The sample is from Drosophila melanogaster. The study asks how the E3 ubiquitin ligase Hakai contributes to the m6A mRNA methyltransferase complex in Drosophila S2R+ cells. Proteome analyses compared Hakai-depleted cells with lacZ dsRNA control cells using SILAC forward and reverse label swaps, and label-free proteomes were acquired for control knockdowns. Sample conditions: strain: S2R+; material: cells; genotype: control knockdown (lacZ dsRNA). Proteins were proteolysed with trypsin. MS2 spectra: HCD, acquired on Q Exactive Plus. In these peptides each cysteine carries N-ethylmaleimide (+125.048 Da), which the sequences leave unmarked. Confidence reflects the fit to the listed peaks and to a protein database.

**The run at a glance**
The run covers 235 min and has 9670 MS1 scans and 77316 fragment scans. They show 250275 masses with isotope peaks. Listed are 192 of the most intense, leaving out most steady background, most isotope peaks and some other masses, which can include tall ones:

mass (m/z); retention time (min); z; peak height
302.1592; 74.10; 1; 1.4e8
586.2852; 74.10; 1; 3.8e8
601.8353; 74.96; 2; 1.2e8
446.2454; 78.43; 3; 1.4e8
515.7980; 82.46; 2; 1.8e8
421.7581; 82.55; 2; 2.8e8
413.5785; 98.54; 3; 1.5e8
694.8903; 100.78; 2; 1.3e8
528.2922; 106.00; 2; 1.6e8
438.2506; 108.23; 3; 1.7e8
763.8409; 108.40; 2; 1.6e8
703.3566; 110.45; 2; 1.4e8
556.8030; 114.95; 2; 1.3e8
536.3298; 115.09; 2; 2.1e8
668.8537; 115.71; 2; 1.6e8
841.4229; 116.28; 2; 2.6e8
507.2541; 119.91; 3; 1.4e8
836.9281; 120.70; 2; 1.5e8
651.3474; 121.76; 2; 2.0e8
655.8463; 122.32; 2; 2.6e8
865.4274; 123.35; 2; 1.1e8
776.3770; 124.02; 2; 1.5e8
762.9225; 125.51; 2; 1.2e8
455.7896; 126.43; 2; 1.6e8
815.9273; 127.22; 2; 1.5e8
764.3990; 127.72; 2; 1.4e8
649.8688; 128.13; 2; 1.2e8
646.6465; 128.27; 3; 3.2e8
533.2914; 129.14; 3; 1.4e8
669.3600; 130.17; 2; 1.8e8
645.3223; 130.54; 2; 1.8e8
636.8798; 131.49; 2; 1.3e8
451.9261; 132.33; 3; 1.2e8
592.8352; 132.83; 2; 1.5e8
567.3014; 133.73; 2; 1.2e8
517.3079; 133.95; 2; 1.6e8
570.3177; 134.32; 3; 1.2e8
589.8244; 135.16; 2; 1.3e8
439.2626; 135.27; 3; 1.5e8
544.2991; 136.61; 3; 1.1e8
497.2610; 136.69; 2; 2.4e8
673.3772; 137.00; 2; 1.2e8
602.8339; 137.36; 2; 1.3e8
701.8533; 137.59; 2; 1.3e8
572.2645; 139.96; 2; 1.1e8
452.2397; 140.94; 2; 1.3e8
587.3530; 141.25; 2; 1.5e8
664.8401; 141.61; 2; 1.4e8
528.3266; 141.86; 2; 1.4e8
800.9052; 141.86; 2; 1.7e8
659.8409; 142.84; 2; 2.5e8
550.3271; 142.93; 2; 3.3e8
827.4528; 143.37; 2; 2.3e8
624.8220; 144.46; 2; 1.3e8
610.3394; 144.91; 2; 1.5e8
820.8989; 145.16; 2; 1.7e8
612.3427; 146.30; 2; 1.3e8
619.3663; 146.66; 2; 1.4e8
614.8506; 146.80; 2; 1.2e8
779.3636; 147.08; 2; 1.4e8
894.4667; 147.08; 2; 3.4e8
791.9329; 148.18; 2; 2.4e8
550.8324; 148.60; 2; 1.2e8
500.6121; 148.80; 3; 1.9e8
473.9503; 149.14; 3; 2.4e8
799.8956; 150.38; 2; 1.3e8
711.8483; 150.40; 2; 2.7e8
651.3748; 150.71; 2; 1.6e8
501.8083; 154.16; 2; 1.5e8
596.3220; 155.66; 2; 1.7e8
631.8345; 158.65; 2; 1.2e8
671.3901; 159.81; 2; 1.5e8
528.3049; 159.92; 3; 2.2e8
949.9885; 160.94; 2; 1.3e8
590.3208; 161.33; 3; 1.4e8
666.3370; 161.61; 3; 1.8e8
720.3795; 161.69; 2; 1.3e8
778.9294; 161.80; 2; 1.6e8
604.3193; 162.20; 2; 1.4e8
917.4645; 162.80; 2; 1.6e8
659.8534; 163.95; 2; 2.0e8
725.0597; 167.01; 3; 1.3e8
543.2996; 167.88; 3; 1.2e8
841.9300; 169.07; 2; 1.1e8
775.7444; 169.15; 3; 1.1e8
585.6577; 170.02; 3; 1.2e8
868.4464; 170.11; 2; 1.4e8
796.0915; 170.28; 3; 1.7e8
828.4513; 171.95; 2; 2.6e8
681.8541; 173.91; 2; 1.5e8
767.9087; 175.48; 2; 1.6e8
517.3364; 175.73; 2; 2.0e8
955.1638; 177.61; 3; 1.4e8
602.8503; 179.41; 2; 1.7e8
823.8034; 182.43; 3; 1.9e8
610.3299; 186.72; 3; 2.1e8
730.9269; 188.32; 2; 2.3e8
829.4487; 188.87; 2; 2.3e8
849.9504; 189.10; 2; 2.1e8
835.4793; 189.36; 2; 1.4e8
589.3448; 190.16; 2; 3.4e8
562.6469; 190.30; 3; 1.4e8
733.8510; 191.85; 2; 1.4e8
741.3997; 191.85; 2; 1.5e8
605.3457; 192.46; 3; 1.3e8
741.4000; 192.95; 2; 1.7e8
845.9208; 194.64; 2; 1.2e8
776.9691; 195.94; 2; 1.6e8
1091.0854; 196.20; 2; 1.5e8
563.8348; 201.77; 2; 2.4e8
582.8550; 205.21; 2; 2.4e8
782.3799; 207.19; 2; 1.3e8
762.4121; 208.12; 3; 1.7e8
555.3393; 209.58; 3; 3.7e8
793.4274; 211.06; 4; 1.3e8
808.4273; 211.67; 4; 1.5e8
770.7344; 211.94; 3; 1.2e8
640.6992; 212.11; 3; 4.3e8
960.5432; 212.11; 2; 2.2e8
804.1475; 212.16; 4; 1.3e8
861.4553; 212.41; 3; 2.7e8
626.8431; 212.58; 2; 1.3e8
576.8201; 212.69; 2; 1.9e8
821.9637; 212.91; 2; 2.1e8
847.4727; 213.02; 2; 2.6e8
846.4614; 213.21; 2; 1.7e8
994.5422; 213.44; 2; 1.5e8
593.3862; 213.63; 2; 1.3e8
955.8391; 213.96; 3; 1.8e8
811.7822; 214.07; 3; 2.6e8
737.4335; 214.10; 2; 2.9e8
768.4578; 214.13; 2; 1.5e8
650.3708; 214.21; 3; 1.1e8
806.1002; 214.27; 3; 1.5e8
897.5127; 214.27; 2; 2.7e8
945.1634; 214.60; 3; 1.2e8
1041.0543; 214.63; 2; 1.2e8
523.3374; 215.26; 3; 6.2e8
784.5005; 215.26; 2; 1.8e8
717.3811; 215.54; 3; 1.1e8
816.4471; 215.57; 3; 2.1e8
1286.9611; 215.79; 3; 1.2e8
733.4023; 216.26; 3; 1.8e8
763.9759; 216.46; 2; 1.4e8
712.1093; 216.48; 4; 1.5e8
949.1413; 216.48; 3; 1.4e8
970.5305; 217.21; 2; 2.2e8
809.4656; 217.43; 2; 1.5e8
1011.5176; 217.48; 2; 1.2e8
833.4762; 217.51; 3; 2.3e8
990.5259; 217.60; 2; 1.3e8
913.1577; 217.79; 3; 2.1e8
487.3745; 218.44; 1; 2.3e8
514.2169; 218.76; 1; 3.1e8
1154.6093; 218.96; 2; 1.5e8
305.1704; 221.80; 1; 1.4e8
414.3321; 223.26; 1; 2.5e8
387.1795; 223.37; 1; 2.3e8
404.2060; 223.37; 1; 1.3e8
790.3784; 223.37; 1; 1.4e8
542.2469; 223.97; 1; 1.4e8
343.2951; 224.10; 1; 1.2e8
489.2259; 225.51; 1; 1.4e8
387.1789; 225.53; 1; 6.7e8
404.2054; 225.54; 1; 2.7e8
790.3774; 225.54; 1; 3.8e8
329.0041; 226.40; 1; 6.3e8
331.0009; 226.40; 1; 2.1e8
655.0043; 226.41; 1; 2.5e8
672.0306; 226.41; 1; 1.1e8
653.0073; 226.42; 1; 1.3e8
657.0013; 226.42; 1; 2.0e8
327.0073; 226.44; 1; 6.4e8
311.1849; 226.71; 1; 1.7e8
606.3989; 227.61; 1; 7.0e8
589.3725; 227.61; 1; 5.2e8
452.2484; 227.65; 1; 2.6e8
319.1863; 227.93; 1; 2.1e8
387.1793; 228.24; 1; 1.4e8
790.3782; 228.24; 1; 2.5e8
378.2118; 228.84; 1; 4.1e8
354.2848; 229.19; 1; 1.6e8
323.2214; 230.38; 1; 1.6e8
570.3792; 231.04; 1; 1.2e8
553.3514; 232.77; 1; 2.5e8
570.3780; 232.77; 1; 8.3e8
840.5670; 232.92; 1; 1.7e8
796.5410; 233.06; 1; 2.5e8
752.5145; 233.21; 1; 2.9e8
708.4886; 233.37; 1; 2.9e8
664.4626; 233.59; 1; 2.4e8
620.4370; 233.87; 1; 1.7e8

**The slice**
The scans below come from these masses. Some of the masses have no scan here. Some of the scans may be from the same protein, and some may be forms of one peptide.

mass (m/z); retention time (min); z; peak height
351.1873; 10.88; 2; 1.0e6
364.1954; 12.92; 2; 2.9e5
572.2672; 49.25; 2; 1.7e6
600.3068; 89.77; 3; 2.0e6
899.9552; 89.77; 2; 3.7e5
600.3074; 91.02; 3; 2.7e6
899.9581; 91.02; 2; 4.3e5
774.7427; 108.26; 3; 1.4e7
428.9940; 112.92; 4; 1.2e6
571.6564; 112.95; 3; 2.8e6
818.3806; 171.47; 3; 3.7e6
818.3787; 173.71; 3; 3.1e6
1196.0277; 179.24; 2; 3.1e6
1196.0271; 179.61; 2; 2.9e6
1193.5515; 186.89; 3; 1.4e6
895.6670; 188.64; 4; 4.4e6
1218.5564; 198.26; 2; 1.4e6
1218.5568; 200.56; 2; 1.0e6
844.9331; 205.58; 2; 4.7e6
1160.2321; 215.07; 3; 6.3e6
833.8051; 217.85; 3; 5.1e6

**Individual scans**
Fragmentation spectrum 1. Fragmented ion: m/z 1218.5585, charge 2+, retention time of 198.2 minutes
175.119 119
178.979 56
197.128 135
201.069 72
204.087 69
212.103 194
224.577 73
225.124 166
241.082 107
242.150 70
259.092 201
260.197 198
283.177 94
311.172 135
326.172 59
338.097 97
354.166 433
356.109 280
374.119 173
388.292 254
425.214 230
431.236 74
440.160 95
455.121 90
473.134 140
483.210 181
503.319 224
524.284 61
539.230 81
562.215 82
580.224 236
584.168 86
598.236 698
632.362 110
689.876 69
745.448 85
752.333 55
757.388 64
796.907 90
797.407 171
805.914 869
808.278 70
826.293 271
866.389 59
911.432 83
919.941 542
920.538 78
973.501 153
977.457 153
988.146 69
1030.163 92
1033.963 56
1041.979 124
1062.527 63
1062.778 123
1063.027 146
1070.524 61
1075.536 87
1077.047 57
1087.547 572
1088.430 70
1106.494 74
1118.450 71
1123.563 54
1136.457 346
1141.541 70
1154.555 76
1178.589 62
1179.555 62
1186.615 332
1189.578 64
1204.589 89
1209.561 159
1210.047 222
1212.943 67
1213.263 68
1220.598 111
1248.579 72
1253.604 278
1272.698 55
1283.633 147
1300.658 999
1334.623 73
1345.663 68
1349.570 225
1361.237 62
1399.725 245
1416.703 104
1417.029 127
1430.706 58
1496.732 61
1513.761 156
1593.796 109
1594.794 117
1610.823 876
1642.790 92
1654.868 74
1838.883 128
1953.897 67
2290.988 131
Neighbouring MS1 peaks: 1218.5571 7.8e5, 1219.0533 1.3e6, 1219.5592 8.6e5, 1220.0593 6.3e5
Top candidate: (pyro)-QLEEDCPNVNVNCLEDKIK - confident
Source protein: Dodeca-satellite-binding protein 1, isoform A (Dp1, Q7KN75)
Labelled peaks: a2 197.128, internal PN 212.103, b2 225.124, internal EE-H2O 241.082, internal EE 259.092, y2 260.197, internal PNV 311.172, a3 326.172, b3 354.166, internal EED-H2O 356.109, internal EED 374.119, y3 388.292, internal PNVN 425.214, internal CPN 440.160, internal EDC-H2O 455.121, internal EDC 473.134, b4 483.210, y4 503.319, internal PNVNV 524.284, internal CPNV 539.230, b5-H2O 580.224, b5 598.236, y5 632.362, y6 745.448, y12²⁺ 757.388, y13-H2O²⁺ 796.907, y13-NH3²⁺ 797.407, y13²⁺ 805.914, b6-H2O 808.278, b6 826.293, y14-NH3²⁺ 911.432, y14²⁺ 919.941, y7 973.501, y15²⁺ 977.457, y16²⁺ 1041.979, y8-NH3 1070.524, y8 1087.547, y17²⁺ 1106.494, b9-H2O 1118.450, b9 1136.457, y9 1186.615, p-H2O²⁺ 1209.561, p-NH3²⁺ 1210.047, y10-NH3 1283.633, y10 1300.658, b11 1349.570, y11 1399.725, y12-NH3 1496.732, y12 1513.761, y13-NH3 1593.796, y13-NH3 iso1 1594.794, y13 1610.823, y14 1838.883, y15 1953.897

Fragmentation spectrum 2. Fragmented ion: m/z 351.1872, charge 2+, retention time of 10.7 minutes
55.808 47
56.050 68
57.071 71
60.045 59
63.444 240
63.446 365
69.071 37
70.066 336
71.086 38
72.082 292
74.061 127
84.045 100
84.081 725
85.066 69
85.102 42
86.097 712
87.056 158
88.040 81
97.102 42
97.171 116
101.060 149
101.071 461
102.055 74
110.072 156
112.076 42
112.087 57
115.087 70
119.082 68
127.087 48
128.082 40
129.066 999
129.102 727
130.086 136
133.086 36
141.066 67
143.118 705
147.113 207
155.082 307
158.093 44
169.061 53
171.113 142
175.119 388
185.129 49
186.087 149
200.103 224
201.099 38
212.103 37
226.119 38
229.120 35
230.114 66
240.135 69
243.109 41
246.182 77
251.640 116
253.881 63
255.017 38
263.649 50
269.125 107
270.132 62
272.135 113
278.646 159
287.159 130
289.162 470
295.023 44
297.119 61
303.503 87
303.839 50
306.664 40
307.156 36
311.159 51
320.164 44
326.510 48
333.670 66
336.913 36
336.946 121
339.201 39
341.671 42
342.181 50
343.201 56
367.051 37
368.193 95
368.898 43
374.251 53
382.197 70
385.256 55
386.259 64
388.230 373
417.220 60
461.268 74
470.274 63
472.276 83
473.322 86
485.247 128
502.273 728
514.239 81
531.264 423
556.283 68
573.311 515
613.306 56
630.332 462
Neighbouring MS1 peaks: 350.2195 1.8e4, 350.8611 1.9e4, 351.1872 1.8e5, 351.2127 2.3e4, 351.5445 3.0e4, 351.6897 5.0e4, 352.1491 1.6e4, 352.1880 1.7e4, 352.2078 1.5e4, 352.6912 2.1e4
Top candidate: AGANVNR - probable
Source protein: Dodeca-satellite-binding protein 1, isoform A (Dp1, Q7KN75)
Labelled peaks: imm V 72.082, imm N 87.056, a2 101.071, imm R-NH3 112.087, b2 129.066, y1-NH3 158.093, y1 175.119, b3 200.103, internal GAN 243.109, y4²⁺ 251.640, y2-NH3 272.135, y5-NH3²⁺ 278.646, y5²⁺ 287.159, y2 289.162, b4-NH3 297.119, y6-NH3²⁺ 307.156, p-H2O²⁺ 342.181, y3 388.230, y4-NH3 485.247, y4 502.273, y5-NH3 556.283, y5 573.311, y6-NH3 613.306, y6 630.332

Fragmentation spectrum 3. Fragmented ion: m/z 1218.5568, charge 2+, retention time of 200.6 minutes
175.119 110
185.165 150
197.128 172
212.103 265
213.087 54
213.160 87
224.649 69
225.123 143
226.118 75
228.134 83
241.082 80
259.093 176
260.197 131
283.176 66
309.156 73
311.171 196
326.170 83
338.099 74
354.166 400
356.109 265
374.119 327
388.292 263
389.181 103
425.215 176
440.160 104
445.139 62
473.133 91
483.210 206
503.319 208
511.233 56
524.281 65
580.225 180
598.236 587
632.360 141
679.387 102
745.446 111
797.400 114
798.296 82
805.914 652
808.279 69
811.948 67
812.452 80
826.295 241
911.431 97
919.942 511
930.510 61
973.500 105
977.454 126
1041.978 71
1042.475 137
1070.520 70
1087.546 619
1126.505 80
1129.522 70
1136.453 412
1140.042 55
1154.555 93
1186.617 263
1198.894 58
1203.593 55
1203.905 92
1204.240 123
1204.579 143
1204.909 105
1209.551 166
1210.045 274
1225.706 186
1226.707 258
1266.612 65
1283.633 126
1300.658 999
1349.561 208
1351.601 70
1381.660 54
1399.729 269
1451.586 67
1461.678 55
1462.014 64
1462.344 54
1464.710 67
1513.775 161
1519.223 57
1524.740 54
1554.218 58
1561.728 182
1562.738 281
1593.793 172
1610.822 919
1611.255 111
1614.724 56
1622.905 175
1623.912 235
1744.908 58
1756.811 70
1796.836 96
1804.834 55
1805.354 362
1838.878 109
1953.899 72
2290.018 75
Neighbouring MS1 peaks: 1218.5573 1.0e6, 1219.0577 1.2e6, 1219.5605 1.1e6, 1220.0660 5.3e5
The same precursor as scan 1, but 2 min later. Recurring here: scan 1's y12, y13, y13²⁺, y14, y14²⁺, y15, y15²⁺ and y16²⁺.
Top candidate: (pyro)-QLEEDCPNVNVNCLEDKIK - confident
Source protein: Dodeca-satellite-binding protein 1, isoform A (Dp1, Q7KN75)
Labelled peaks: a2 197.128, internal PN 212.103, b2 225.123, internal EE-H2O 241.082, internal EE 259.093, y2 260.197, internal PNV 311.171, a3 326.170, b3 354.166, internal EED-H2O 356.109, internal EED 374.119, y3 388.292, internal PNVN 425.215, internal CPN 440.160, internal EDC 473.133, b4 483.210, y4 503.319, internal PNVNV 524.281, b5-H2O 580.225, b5 598.236, y5 632.360, y6 745.446, y13-NH3²⁺ 797.400, a6 798.296, y13²⁺ 805.914, b6-H2O 808.279, b6 826.295, y14-NH3²⁺ 911.431, y14²⁺ 919.942, y7 973.500, y15²⁺ 977.454, y16²⁺ 1041.978, y16²⁺ iso1 1042.475, y8-NH3 1070.520, y8 1087.546, b9 1136.453, y9 1186.617, p-H2O²⁺ 1209.551, p-NH3²⁺ 1210.045, y10-NH3 1283.633, y10 1300.658, b11 1349.561, y11 1399.729, y12 1513.775, y13-NH3 1593.793, y13 1610.822, y14 1838.878, y15 1953.899, b18 2290.018

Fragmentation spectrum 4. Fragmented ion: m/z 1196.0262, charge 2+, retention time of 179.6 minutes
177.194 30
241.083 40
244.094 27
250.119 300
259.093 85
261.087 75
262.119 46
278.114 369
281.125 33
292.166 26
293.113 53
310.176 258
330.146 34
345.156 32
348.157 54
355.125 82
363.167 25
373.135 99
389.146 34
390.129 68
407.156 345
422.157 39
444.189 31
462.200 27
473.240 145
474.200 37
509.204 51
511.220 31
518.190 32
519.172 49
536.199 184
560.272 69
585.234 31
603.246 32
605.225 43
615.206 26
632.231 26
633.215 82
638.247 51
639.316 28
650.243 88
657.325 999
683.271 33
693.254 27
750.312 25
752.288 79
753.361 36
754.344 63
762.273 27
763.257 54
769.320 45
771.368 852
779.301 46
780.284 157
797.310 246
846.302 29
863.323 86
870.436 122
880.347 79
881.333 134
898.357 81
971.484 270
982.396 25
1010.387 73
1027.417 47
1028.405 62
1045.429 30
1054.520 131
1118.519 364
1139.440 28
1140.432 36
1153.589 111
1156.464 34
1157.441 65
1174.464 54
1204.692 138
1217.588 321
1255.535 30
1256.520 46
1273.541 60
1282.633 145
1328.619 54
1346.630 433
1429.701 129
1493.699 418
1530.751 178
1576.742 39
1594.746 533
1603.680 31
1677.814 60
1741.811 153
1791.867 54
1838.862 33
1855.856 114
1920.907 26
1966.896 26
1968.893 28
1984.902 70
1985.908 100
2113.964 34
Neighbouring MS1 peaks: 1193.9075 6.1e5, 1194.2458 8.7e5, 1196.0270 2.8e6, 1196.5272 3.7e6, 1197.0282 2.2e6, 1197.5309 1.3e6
Top candidate: NYEENFTFEVM(ox)TVNPSYYK - confident
Source protein: Dodeca-satellite-binding protein 1, isoform A (Dp1, Q7KN75)
Labelled peaks: internal EE-H2O 241.083, internal EN 244.094, a2 250.119, internal EE 259.093, b2-NH3 261.087, internal NF 262.119, b2 278.114, y2-H2O 292.166, internal YE 293.113, y2 310.176, internal VM(ox)T-H2O 330.146, internal NFT-H2O 345.156, internal VM(ox)T 348.157, internal EEN-H2O 355.125, internal NFT 363.167, internal EEN 373.135, b3-H2O 389.146, b3-NH3 390.129, b3 407.156, internal YEE 422.157, internal M(ox)TVN 462.200, y3 473.240, internal PSYY 511.220, b4-H2O 518.190, b4-NH3 519.172, b4 536.199, y4 560.272, b5-H2O 632.231, b5-NH3 633.215, y5-H2O 639.316, b5 650.243, y5 657.325, y6-H2O 753.361, y6-NH3 754.344, a6 769.320, y6 771.368, b6-H2O 779.301, b6-NH3 780.284, b6 797.310, y7 870.436, b7-H2O 880.347, b7-NH3 881.333, b7 898.357, y8 971.484, b8-H2O 1027.417, b8-NH3 1028.405, b8 1045.429, y9-CH4SO 1054.520, y9 1118.519, y10-CH4SO 1153.589, b9-H2O 1156.464, b9-NH3 1157.441, b9 1174.464, y10 1217.588, b10-H2O 1255.535, b10-NH3 1256.520, b10 1273.541, y11-CH4SO 1282.633, y11-H2O 1328.619, y11 1346.630, y12-CH4SO 1429.701, y12 1493.699, y13-CH4SO 1530.751, y13-H2O 1576.742, y13 1594.746, y14-CH4SO 1677.814, y14 1741.811, y15-CH4SO 1791.867, y15 1855.856, y16-CH4SO 1920.907, y16-H2O 1966.896, y16 1984.902, y16 iso1 1985.908

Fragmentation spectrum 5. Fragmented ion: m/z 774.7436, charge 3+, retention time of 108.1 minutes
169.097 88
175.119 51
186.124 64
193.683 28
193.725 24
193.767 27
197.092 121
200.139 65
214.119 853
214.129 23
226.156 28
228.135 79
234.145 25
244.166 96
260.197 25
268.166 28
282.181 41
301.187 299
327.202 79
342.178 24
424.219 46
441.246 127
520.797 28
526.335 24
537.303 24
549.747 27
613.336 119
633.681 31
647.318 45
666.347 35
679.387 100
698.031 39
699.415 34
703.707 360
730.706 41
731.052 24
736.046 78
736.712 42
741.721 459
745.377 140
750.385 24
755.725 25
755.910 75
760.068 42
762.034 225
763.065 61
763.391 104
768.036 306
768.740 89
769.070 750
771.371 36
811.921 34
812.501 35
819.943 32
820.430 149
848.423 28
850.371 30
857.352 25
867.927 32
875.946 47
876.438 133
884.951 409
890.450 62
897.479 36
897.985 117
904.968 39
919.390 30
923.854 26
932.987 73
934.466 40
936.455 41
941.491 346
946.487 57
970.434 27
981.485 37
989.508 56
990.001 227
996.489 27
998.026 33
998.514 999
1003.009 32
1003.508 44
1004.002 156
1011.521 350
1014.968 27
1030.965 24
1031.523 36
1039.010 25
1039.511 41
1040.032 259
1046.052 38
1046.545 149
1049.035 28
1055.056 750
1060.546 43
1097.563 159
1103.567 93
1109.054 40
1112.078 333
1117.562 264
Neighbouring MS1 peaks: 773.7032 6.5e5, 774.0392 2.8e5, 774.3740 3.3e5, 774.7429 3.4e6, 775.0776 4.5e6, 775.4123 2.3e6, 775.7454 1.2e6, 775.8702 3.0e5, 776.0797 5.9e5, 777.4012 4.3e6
Top candidate: VNINIEEREGQNNIRIEGPK - confident
Source protein: Dodeca-satellite-binding protein 1, isoform A (Dp1, Q7KN75)
Labelled peaks: a2 186.124, b2-NH3 197.092, internal NI-CO 200.139, b2 214.119, y2-H2O 226.156, internal NI 228.135, y2 244.166, y3 301.187, b3 327.202, internal NIN 342.178, b4-NH3 424.219, b4 441.246, y9²⁺ 520.797, b5-NH3 537.303, y11²⁺ 613.336, b6-NH3 666.347, y6 699.415, y18³⁺ 703.707, y19³⁺ 741.721, y13²⁺ 755.910, p-H2O³⁺ 768.740, p-NH3³⁺ 769.070, y14-NH3²⁺ 811.921, y7 812.501, y14²⁺ 820.430, y15-H2O²⁺ 875.946, y15-NH3²⁺ 876.438, y15²⁺ 884.951, y16-NH3²⁺ 932.987, y16²⁺ 941.491, y17-H2O²⁺ 989.508, y17-NH3²⁺ 990.001, y17²⁺ 998.514, b17-NH3²⁺ 1003.009, b17-NH3²⁺ iso1 1003.508, b17²⁺ 1011.521, b18-NH3²⁺ 1031.523, b18²⁺ 1040.032, y18-H2O²⁺ 1046.052, y18-NH3²⁺ 1046.545, y18²⁺ 1055.056, b9 1097.563, y19-NH3²⁺ 1103.567, y19²⁺ 1112.078

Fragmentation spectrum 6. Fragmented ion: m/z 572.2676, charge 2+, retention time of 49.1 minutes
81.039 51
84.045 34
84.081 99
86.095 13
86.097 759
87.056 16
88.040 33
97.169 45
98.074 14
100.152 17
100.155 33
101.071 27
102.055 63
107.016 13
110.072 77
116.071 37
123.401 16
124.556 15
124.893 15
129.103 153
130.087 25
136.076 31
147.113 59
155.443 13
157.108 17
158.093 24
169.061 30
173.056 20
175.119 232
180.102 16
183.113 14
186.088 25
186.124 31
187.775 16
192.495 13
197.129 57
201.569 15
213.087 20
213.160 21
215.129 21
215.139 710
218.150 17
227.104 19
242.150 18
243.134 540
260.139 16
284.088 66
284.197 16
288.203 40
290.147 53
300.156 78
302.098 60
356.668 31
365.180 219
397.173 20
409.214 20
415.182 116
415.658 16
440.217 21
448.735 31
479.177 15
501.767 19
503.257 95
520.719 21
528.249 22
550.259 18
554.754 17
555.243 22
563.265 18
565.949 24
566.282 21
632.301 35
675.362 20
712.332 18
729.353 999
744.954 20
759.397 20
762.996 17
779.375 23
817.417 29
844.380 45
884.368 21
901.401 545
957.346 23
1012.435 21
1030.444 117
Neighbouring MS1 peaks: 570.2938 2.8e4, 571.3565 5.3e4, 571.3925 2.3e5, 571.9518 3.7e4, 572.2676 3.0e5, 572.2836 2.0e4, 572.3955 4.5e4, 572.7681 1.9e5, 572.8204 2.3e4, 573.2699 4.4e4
Top candidate: LEGDPENVDR - confident
Source protein: Dodeca-satellite-binding protein 1, isoform A (Dp1, Q7KN75)
Labelled peaks: imm E-H2O 84.045, imm L/I 86.097, imm N 87.056, imm D 88.040, imm E 102.055, y1-H2O 157.108, y1-NH3 158.093, internal GD 173.056, y1 175.119, internal DP 213.087, a2 215.139, internal PE 227.104, b2 243.134, internal EGD-H2O 284.088, y2 290.147, b3 300.156, internal EGD 302.098, y6-NH3²⁺ 356.668, y6²⁺ 365.180, b4-H2O 397.173, b4 415.182, internal PENV 440.217, y4 503.257, internal PENVD 555.243, p-H2O²⁺ 563.265, y5 632.301, y6-NH3 712.332, y6 729.353, y7 844.380, y8-NH3 884.368, y8 901.401, y9-H2O 1012.435, y9 1030.444

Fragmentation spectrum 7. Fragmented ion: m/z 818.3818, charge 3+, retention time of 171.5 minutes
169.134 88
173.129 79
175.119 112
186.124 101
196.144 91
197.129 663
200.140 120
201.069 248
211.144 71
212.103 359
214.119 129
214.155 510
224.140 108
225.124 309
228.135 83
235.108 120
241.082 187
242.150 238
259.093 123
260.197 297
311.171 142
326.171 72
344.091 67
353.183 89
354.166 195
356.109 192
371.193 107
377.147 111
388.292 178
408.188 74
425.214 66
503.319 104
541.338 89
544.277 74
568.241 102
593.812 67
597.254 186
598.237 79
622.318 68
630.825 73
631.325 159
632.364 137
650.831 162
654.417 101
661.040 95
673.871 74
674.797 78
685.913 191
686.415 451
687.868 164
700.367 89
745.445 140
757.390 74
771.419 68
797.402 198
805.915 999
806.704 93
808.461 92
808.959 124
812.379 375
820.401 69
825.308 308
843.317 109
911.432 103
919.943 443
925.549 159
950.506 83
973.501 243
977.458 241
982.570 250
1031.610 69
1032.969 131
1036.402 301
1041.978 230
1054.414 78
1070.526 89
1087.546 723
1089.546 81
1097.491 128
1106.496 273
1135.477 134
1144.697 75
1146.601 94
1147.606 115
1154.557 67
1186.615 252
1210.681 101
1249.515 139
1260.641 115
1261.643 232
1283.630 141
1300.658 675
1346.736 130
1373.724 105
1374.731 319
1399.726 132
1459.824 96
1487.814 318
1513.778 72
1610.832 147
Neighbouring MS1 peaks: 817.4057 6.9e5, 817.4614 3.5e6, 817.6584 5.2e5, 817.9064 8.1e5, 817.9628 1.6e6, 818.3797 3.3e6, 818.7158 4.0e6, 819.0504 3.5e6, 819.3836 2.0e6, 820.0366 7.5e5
Compared with scan 1, the neutral mass is about 17.02 Da heavier. Shared peaks include that scan's y12, y12²⁺, y13, y13²⁺, y14²⁺, y15²⁺, y16²⁺ and y17²⁺. Shifted by that mass: scan 1's b2 to 242.150, b3 to 371.193, b6 to 843.317.
Top candidate: QLEEDCPNVNVNCLEDKIK - confident
Source protein: Dodeca-satellite-binding protein 1, isoform A (Dp1, Q7KN75)
Labelled peaks: internal NV-CO 186.124, internal PN 212.103, internal NV 214.119, a2 214.155, b2-H2O 224.140, b2-NH3 225.124, internal EE-H2O 241.082, b2 242.150, internal EE 259.093, y2 260.197, internal PNV 311.171, internal DC 344.091, b3-H2O 353.183, b3-NH3 354.166, b3 371.193, y3 388.292, internal PNVN 425.214, y4 503.319, y8²⁺ 544.277, y9²⁺ 593.812, b5-H2O 597.254, b5-NH3 598.237, y5 632.364, y10²⁺ 650.831, y11²⁺ 700.367, y6 745.445, y12²⁺ 757.390, y13-NH3²⁺ 797.402, y13²⁺ 805.915, p-H2O³⁺ 812.379, b6-H2O 825.308, b6 843.317, y14-NH3²⁺ 911.432, y14²⁺ 919.943, y7 973.501, y15²⁺ 977.458, y16-H2O²⁺ 1032.969, b8-H2O 1036.402, y16²⁺ 1041.978, b8 1054.414, y8-NH3 1070.526, y8 1087.546, y17²⁺ 1106.496, b9-H2O 1135.477, y9 1186.615, b10-H2O 1249.515, y10-NH3 1283.630, y10 1300.658, y11 1399.726, y12 1513.778, y13 1610.832

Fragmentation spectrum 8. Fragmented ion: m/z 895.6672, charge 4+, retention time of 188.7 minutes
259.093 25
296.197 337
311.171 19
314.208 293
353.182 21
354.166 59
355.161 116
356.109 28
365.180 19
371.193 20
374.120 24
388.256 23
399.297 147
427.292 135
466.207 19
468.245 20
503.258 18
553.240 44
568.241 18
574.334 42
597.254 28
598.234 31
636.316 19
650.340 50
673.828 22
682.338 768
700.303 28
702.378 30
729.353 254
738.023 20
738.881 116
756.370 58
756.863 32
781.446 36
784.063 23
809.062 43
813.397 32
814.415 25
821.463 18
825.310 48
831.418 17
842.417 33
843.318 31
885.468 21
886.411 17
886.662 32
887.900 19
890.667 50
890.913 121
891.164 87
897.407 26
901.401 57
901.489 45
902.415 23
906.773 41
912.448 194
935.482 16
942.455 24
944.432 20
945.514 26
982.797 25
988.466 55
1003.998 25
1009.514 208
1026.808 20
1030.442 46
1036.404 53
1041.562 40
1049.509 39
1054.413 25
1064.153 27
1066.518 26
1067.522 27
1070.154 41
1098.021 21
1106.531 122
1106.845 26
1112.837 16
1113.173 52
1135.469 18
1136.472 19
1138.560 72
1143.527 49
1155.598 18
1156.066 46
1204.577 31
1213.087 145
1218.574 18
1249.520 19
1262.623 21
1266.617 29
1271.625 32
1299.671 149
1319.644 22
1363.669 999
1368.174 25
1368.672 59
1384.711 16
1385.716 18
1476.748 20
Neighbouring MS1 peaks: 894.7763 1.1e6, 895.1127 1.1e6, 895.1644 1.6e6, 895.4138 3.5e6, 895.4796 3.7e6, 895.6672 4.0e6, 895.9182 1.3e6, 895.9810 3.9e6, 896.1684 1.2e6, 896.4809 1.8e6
Top candidate: QLEEDCPNVNVNCLEDKIKLEGDPENVDR via the M+2 peak - confident
Source protein: Dodeca-satellite-binding protein 1, isoform A (Dp1, Q7KN75)
Labelled peaks: internal PNV 311.171, b3-H2O 353.182, b3-NH3 354.166, internal EED-H2O 356.109, y6²⁺ 365.180, b3 371.193, internal EED 374.120, y4 503.258, b5-H2O 597.254, b5-NH3 598.234, y11²⁺ 636.316, y6 729.353, y18³⁺ 738.023, y20³⁺ 809.062, y14²⁺ 814.415, b6-H2O 825.310, b6 843.318, p-H2O⁴⁺ 890.667, p-NH3⁴⁺ 890.913, p-NH3⁴⁺ iso1 891.164, y8 901.401, y23³⁺ 912.448, y16²⁺ 935.482, b24³⁺ 982.797, y24³⁺ 988.466, y25³⁺ 1026.808, y9 1030.442, b8-H2O 1036.404, y17²⁺ 1049.509, b8 1054.413, y18-NH3²⁺ 1098.021, y18²⁺ 1106.531, y27³⁺ 1112.837, y27³⁺ iso1 1113.173, b9-H2O 1135.469, b9-H2O iso1 1136.472, y10 1143.527, y19²⁺ 1156.066, y20-NH3²⁺ 1204.577, y20²⁺ 1213.087, b10-H2O 1249.520, y21²⁺ 1262.623, y11 1271.625, y22²⁺ 1319.644, y23²⁺ 1368.174, y23²⁺ iso1 1368.672, y12 1384.711, y12 iso1 1385.716

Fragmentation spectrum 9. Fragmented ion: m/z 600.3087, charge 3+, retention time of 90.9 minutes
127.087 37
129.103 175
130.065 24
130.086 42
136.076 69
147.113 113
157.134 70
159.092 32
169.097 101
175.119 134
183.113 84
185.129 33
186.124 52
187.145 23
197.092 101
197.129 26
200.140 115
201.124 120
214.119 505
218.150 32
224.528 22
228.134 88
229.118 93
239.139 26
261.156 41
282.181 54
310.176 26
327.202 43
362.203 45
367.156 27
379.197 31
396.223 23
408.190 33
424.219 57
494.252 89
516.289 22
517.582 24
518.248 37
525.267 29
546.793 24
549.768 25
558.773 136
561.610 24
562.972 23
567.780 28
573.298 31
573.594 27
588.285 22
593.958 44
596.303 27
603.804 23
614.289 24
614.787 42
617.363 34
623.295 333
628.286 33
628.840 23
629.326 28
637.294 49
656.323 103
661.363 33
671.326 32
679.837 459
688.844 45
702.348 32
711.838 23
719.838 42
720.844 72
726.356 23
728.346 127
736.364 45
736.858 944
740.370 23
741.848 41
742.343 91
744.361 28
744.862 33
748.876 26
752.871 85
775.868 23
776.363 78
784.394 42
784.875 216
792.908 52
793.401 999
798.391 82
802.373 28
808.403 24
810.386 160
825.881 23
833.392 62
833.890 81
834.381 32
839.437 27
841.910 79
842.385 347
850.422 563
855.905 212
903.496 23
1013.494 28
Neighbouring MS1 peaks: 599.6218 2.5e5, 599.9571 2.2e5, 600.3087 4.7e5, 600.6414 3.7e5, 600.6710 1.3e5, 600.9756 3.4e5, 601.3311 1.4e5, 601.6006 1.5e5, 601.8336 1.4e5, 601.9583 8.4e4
Compared with scan 5, this peptide measures about 523.30 Da lighter. Shared peaks include scan 5's b2 and b3. Moved by the same mass, divided by the ion's charge: scan 5's y13²⁺ to 494.252 (y8²⁺ here), y14²⁺ to 558.773 (y9²⁺ here), y15²⁺ to 623.295 (y10²⁺ here), y16²⁺ to 679.837 (y11²⁺ here), y17²⁺ to 736.858 (y12²⁺ here).
Top candidate: VNINIEEREGQ(deam)NNIR - probable
Source protein: Dodeca-satellite-binding protein 1, isoform A (Dp1, Q7KN75)
Labelled peaks: y1 175.119, a2 186.124, b2-NH3 197.092, internal NI-CO 200.140, b2 214.119, internal NI 228.134, b3-NH3 310.176, b3 327.202, b4-NH3 424.219, y8²⁺ 494.252, y4 516.289, y9-H2O²⁺ 549.768, y9²⁺ 558.773, y10-H2O²⁺ 614.289, y10-NH3²⁺ 614.787, y10²⁺ 623.295, y11-NH3²⁺ 671.326, y11²⁺ 679.837, y6 702.348, y12-NH3²⁺ 728.346, y12²⁺ 736.858, y13-H2O²⁺ 784.394, y13²⁺ 793.401, y14-NH3²⁺ 841.910, y14²⁺ 850.422

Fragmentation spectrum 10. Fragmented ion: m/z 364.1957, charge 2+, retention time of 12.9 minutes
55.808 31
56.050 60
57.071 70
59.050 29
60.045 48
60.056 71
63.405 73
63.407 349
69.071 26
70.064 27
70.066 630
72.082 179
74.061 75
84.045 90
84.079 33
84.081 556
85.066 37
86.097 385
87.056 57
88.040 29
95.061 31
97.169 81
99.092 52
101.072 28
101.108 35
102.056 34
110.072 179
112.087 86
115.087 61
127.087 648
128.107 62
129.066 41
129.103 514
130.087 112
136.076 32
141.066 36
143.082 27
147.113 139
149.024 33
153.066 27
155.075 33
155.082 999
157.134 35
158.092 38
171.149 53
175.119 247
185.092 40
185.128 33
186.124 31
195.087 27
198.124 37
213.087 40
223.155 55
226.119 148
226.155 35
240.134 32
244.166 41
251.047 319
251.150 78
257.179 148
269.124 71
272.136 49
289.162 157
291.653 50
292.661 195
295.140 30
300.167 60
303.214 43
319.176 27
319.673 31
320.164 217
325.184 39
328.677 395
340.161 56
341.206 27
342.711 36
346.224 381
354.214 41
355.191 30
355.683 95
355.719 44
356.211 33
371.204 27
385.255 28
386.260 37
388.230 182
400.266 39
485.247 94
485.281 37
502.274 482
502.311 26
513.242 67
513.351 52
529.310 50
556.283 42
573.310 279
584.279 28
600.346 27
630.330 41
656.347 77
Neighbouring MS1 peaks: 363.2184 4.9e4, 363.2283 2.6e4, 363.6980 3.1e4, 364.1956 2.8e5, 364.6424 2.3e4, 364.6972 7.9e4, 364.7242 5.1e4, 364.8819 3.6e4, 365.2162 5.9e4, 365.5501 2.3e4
Against scan 2, this peptide measures about 26.02 Da heavier. The peaks in common include that scan's y1, y2, y3, y4, y5 and y6. Shifted by that mass: scan 2's b2 to 155.082, b3 to 226.119.
Top candidate: (+26)-AGANVNR - probable
Source protein: Dodeca-satellite-binding protein 1, isoform A (Dp1, Q7KN75)
Labelled peaks: a1 70.066, imm V 72.082, imm N 87.056, imm R-NH3 112.087, a2 127.087, b2 155.082, y1-NH3 158.092, y1 175.119, a3 198.124, b3 226.119, y2-NH3 272.136, y2 289.162, b4 340.161, p-H2O²⁺ 355.191, p-NH3²⁺ 355.683, y3-NH3 371.204, y3 388.230, y4-NH3 485.247, y4 502.274, y5-NH3 556.283, y5 573.310, y6 630.330

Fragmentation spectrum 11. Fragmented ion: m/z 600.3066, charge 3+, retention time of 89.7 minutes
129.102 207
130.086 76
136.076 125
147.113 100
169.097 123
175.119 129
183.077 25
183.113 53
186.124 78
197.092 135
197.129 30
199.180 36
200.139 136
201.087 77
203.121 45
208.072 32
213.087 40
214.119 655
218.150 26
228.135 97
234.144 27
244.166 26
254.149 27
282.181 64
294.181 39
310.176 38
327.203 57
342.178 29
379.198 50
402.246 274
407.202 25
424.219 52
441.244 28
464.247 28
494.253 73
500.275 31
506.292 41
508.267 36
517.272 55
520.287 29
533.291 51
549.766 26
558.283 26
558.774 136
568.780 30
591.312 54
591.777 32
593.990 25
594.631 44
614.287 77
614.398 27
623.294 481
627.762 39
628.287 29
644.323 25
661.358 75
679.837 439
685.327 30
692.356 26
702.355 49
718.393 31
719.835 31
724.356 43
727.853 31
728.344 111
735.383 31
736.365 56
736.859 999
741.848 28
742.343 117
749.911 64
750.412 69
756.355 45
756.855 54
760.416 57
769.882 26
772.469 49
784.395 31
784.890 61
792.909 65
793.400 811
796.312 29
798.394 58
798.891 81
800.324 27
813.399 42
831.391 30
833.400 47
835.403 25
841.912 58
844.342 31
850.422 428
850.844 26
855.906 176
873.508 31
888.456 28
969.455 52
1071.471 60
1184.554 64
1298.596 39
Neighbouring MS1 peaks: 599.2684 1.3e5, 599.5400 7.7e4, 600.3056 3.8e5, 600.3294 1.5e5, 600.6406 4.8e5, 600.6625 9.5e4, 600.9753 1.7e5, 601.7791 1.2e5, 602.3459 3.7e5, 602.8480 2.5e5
Same precursor as scan 9. A modification may sit on another residue here, which would move the fragments between the two sites. Shared peaks include that scan's y6, y8²⁺, y9²⁺, y10²⁺, y11²⁺, y12²⁺, y13²⁺ and y14²⁺.
Top candidate: VNINIEEREGQN(deam)NIR - confident
Source protein: Dodeca-satellite-binding protein 1, isoform A (Dp1, Q7KN75)
Labelled peaks: y1 175.119, a2 186.124, b2-NH3 197.092, internal NI-CO 200.139, b2 214.119, internal NI 228.135, b3-NH3 310.176, b3 327.203, internal NIN 342.178, y3 402.246, b4-NH3 424.219, b4 441.244, y8²⁺ 494.253, y4 517.272, y9-H2O²⁺ 549.766, y9²⁺ 558.774, p-NH3³⁺ 594.631, y10-H2O²⁺ 614.287, y10²⁺ 623.294, y11²⁺ 679.837, y6-NH3 685.327, y6 702.355, y12-H2O²⁺ 727.853, y12-NH3²⁺ 728.344, y12²⁺ 736.859, b13²⁺ 756.355, b13²⁺ iso1 756.855, y13-H2O²⁺ 784.395, y13-NH3²⁺ 784.890, y13²⁺ 793.400, y7 831.391, y14-NH3²⁺ 841.912, y14²⁺ 850.422

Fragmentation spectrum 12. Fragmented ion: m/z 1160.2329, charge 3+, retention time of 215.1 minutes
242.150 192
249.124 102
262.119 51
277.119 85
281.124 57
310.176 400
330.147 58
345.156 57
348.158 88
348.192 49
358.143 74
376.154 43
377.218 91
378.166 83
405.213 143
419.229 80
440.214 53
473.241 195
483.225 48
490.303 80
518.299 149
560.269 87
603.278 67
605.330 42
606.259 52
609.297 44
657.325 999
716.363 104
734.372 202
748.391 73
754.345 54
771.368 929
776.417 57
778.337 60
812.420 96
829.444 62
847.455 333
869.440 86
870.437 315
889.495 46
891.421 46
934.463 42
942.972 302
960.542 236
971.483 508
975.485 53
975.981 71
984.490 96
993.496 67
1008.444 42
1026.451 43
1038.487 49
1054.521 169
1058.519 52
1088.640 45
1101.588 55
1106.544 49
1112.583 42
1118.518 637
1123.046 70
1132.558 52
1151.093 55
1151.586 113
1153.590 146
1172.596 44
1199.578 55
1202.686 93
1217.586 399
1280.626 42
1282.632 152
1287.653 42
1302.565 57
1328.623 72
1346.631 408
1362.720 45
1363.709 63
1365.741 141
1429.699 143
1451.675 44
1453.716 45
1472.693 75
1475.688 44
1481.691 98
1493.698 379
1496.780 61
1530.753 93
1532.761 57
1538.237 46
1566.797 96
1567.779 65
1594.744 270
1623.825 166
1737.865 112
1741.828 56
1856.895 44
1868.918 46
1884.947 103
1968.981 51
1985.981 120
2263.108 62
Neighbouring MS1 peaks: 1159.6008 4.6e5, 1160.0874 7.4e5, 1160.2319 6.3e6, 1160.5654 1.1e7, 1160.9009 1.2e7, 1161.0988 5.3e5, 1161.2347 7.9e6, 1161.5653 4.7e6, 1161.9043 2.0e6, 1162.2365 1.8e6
Compared with scan 4, the neutral mass is about 1087.64 Da heavier. The peaks in common include that scan's y7, y8, y9, y10, y11, y12, y13 and y14. Moved by the same mass: that scan's b2 to 1365.741 (b12 here), b4 to 1623.825 (b14 here), b5 to 1737.865 (b15 here), b6 to 1884.947 (b16 here), b7 to 1985.981 (b17 here).
Top candidate: AVAYLSEIIKNYEENFTFEVM(ox)TVNPSYYK - confident
Source protein: Dodeca-satellite-binding protein 1, isoform A (Dp1, Q7KN75)
Labelled peaks: b3 242.150, internal FT 249.124, internal NF 262.119, internal FE 277.119, y2 310.176, internal VM(ox)T-H2O 330.147, internal VM(ox)T 348.158, internal AYL 348.192, internal EVM(ox)-H2O 358.143, internal EVM(ox) 376.154, a4 377.218, internal TFE 378.166, b4 405.213, y3 473.241, a5 490.303, b5 518.299, y4 560.269, b6 605.330, y10²⁺ 609.297, y5 657.325, b7-H2O 716.363, b7 734.372, y6-NH3 754.345, y6 771.368, b14²⁺ 812.420, b8-H2O 829.444, b8 847.455, b15²⁺ 869.440, y7 870.437, b16-NH3²⁺ 934.463, b16²⁺ 942.972, b9 960.542, y8 971.483, b17-H2O²⁺ 984.490, b17²⁺ 993.496, y9-CH4SO 1054.521, b18-NH3²⁺ 1058.519, b10 1088.640, y9 1118.518, b19-NH3²⁺ 1123.046, y10-CH4SO 1153.590, y10-H2O 1199.578, b11 1202.686, y10 1217.586, y11-CH4SO 1282.632, y11-H2O 1328.623, y11 1346.631, b12 1365.741, y12-CH4SO 1429.699, y24-NH3²⁺ 1472.693, y12-H2O 1475.688, y12 1493.698, y13-CH4SO 1530.753, y13 1594.744, b14 1623.825, b15 1737.865, y14 1741.828, b16 1884.947, b17 1985.981

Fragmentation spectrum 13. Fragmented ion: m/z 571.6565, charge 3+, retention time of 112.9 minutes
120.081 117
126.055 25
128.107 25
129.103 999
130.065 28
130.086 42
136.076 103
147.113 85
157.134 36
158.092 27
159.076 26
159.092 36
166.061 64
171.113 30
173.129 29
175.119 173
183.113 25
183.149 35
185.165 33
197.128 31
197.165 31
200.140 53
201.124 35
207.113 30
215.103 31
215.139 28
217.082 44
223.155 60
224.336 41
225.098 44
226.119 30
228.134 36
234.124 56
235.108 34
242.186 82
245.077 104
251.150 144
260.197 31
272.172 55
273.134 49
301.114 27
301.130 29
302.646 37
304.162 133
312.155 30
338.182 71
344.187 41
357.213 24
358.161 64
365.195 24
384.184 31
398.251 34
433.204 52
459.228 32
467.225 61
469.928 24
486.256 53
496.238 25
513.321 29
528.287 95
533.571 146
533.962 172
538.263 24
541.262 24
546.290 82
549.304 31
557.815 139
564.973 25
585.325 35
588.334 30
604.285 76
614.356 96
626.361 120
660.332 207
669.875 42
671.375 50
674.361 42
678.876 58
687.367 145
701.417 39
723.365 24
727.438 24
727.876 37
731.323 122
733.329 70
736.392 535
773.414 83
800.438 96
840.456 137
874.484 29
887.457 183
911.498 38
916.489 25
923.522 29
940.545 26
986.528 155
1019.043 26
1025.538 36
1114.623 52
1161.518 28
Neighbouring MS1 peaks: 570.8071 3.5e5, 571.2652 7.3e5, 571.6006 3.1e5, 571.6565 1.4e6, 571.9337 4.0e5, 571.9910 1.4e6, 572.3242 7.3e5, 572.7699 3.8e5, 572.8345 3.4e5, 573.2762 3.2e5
Top candidate: LKDELKVNINIEER - confident
Source protein: Dodeca-satellite-binding protein 1, isoform A (Dp1, Q7KN75)
Labelled peaks: y1-NH3 158.092, y1 175.119, b2 242.186, y2 304.162, b3 357.213, internal DEL 358.161, y3 433.204, b4 486.256, y13³⁺ 533.962, y4 546.290, y9-NH3²⁺ 549.304, y9²⁺ 557.815, y10²⁺ 614.356, y5 660.332, y11-H2O²⁺ 669.875, y11²⁺ 678.876, b6 727.438, y12-NH3²⁺ 727.876, y12²⁺ 736.392, y6 773.414, y13²⁺ 800.438, y7 887.457, b8-NH3 923.522, b8 940.545, y8 986.528, y9 1114.623
Probable second peptide in the scan: LHNWDEALEHYER/3 at m/z 571.27, with b2 251.150, b3 365.195, y3 467.225, y4 604.285, y5 733.329, y9 1161.518

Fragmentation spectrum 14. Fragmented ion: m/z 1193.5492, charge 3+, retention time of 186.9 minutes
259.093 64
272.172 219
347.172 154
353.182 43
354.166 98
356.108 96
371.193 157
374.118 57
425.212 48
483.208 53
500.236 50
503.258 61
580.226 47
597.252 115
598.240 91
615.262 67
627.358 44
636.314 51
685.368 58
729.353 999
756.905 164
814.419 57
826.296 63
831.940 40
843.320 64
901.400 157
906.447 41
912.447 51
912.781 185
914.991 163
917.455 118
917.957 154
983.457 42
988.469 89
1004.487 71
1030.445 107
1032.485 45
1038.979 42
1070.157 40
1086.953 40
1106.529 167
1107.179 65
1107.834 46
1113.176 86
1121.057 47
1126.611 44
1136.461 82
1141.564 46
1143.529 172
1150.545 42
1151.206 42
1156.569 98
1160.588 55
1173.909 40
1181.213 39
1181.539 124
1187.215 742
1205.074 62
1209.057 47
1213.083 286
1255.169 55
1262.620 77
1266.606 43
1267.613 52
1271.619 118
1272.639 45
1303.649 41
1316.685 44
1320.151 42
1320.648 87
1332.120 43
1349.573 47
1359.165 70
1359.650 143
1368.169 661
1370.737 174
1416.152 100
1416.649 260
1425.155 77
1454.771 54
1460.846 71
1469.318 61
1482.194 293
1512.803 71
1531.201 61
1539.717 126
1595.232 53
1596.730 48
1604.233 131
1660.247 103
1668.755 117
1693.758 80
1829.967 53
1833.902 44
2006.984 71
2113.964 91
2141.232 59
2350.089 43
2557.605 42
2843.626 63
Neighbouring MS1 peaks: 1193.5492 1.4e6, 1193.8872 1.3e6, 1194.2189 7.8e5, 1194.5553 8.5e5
Top candidate: QLEEDCPNVNVNCLEDKIKLEGDPENVDR via the M+1 peak - confident
Source protein: Dodeca-satellite-binding protein 1, isoform A (Dp1, Q7KN75)
Labelled peaks: internal EE 259.093, b3-H2O 353.182, b3-NH3 354.166, internal EED-H2O 356.108, b3 371.193, internal EED 374.118, internal PNVN 425.212, b4-NH3 483.208, b4 500.236, y4 503.258, b5-H2O 597.252, b5-NH3 598.240, b5 615.262, y11²⁺ 636.314, y6 729.353, y13²⁺ 756.905, y14²⁺ 814.419, b6-NH3 826.296, b6 843.320, y8 901.400, y9 1030.445, y18²⁺ 1106.529, b9-NH3 1136.461, y10 1143.529, p-H2O³⁺ 1187.215, b19-H2O²⁺ 1209.057, y20²⁺ 1213.083, y21²⁺ 1262.620, y11 1271.619, b11-NH3 1349.573, y23-H2O²⁺ 1359.165, y23-NH3²⁺ 1359.650, y23²⁺ 1368.169, b23-H2O²⁺ 1416.152, b23-NH3²⁺ 1416.649, b23²⁺ 1425.155, y24²⁺ 1482.194, y13 1512.803, y25-NH3²⁺ 1531.201, y25²⁺ 1539.717, b26²⁺ 1595.232, y26²⁺ 1604.233, y27-NH3²⁺ 1660.247, y27²⁺ 1668.755, b28-NH3²⁺ 1693.758

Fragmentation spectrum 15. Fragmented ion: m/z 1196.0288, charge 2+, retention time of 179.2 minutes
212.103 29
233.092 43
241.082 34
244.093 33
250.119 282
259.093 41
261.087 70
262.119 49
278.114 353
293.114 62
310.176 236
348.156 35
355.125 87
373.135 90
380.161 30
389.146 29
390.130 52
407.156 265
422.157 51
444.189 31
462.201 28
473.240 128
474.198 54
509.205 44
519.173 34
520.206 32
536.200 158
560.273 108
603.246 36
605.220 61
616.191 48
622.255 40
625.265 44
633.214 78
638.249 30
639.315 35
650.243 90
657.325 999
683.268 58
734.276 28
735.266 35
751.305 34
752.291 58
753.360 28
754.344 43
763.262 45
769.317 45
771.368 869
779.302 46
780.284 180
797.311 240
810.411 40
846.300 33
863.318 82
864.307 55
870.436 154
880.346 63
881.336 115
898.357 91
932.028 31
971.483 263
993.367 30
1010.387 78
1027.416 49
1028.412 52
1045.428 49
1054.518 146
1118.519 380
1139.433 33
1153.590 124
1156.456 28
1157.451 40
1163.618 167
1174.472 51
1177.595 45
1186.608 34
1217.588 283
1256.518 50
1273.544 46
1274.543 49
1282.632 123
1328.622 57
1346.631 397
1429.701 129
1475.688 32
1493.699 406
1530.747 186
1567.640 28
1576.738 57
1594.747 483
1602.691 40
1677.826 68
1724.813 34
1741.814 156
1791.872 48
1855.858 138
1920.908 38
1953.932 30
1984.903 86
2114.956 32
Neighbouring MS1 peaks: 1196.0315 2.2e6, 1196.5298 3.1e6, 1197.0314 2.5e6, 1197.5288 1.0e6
The same precursor as scan 4 and at about the same time. Recurring here: scan 4's y9, y10, y11, y12, y13, y14, y15 and y16.
Top candidate: NYEENFTFEVM(ox)TVNPSYYK - confident
Source protein: Dodeca-satellite-binding protein 1, isoform A (Dp1, Q7KN75)
Labelled peaks: internal NP 212.103, internal EE-H2O 241.082, internal EN 244.093, a2 250.119, internal EE 259.093, b2-NH3 261.087, internal NF 262.119, b2 278.114, internal YE 293.114, y2 310.176, internal VM(ox)T 348.156, internal EEN-H2O 355.125, internal EEN 373.135, b3-H2O 389.146, b3-NH3 390.130, b3 407.156, internal YEE 422.157, internal M(ox)TVN 462.201, y3 473.240, b4-NH3 519.173, internal EENF 520.206, b4 536.200, y4 560.273, b5-NH3 633.214, y5-H2O 639.315, b5 650.243, y5 657.325, y6-H2O 753.360, y6-NH3 754.344, a6 769.317, y6 771.368, b6-H2O 779.302, b6-NH3 780.284, b6 797.311, y7 870.436, b7-H2O 880.346, b7-NH3 881.336, b7 898.357, y8 971.483, b8-H2O 1027.416, b8-H2O iso1 1028.412, b8 1045.428, y9-CH4SO 1054.518, y9 1118.519, y10-CH4SO 1153.590, b9-H2O 1156.456, b9-NH3 1157.451, b9 1174.472, y10 1217.588, b10-NH3 1256.518, b10 1273.544, b10 iso1 1274.543, y11-CH4SO 1282.632, y11-H2O 1328.622, y11 1346.631, y12-CH4SO 1429.701, y12-H2O 1475.688, y12 1493.699, y13-CH4SO 1530.747, y13-H2O 1576.738, y13 1594.747, b13-H2O 1602.691, y14-CH4SO 1677.826, y14 1741.814, y15 1855.858, y16-CH4SO 1920.908, y16 1984.903

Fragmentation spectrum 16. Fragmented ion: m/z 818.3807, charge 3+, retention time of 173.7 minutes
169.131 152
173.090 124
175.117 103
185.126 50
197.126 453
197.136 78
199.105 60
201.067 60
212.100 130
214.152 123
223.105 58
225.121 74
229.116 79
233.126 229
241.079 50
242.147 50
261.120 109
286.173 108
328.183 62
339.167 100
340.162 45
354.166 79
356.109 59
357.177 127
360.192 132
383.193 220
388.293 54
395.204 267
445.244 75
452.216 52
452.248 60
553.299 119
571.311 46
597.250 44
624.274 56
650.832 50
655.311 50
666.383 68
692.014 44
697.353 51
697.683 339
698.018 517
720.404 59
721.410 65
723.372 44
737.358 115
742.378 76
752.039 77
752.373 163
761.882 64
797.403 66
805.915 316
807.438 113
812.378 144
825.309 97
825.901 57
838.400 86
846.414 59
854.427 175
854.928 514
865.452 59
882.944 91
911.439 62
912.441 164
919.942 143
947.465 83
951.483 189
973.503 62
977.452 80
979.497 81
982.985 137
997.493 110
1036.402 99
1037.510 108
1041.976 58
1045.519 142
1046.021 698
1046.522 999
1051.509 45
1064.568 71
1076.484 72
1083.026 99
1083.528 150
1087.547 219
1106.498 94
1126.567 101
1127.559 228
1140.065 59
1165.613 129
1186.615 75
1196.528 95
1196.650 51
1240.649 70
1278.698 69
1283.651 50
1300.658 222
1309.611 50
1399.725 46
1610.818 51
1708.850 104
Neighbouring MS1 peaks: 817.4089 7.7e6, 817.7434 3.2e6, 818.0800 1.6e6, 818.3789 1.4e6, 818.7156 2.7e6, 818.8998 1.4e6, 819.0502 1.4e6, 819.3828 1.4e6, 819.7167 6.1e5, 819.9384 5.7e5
The same precursor as scan 7, but 2 min later. Shared peaks include scan 7's y10²⁺, y11, y13, y13²⁺, y14²⁺, y15²⁺, y16²⁺ and y17²⁺.
Top candidate: QLEEDCPNVNVNCLEDKIK - confident
Source protein: Dodeca-satellite-binding protein 1, isoform A (Dp1, Q7KN75)
Labelled peaks: a2 214.152, b2-NH3 225.121, b2 242.147, b3-NH3 354.166, y3 388.293, b5-H2O 597.250, y10²⁺ 650.832, y13-NH3²⁺ 797.403, y13²⁺ 805.915, p-H2O³⁺ 812.378, b6-H2O 825.309, y14²⁺ 919.942, y7 973.503, y15²⁺ 977.452, b8-H2O 1036.402, y16²⁺ 1041.976, y8 1087.547, y17²⁺ 1106.498, y9 1186.615, y10 1300.658, y11 1399.725, y13 1610.818

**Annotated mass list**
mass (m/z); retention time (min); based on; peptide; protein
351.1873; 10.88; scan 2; AGANVNR; Dp1
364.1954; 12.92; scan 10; (+26)-AGANVNR; Dp1
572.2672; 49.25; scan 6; LEGDPENVDR; Dp1
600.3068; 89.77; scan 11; VNINIEEREGQN(deam)NIR; Dp1
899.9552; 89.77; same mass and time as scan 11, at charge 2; VNINIEEREGQN(deam)NIR; Dp1
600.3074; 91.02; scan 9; VNINIEEREGQ(deam)NNIR; Dp1
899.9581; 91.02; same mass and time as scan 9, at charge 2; VNINIEEREGQ(deam)NNIR; Dp1
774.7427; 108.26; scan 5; VNINIEEREGQNNIRIEGPK; Dp1
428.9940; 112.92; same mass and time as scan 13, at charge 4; LKDELKVNINIEER; Dp1
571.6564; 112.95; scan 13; LKDELKVNINIEER; Dp1
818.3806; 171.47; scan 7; QLEEDCPNVNVNCLEDKIK; Dp1
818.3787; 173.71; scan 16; QLEEDCPNVNVNCLEDKIK; Dp1
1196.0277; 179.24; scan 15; NYEENFTFEVM(ox)TVNPSYYK; Dp1
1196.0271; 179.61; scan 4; NYEENFTFEVM(ox)TVNPSYYK; Dp1
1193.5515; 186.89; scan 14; QLEEDCPNVNVNCLEDKIKLEGDPENVDR via the M+1 peak; Dp1
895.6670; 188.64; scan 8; QLEEDCPNVNVNCLEDKIKLEGDPENVDR via the M+2 peak; Dp1
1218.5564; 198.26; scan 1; (pyro)-QLEEDCPNVNVNCLEDKIK; Dp1
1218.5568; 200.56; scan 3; (pyro)-QLEEDCPNVNVNCLEDKIK; Dp1
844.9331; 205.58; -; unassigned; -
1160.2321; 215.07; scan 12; AVAYLSEIIKNYEENFTFEVM(ox)TVNPSYYK; Dp1
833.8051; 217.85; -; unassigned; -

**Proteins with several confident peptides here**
- Scans 1, 2, 3, 4, 5, 6, 7, 8, 9, 10, 11, 12, 13, 14, 15 and 16: 9 peptides of Dodeca-satellite-binding protein 1, isoform A (Dp1, Q7KN75). These scans cover residues 407-464 and 470-502 of its 1301 residues.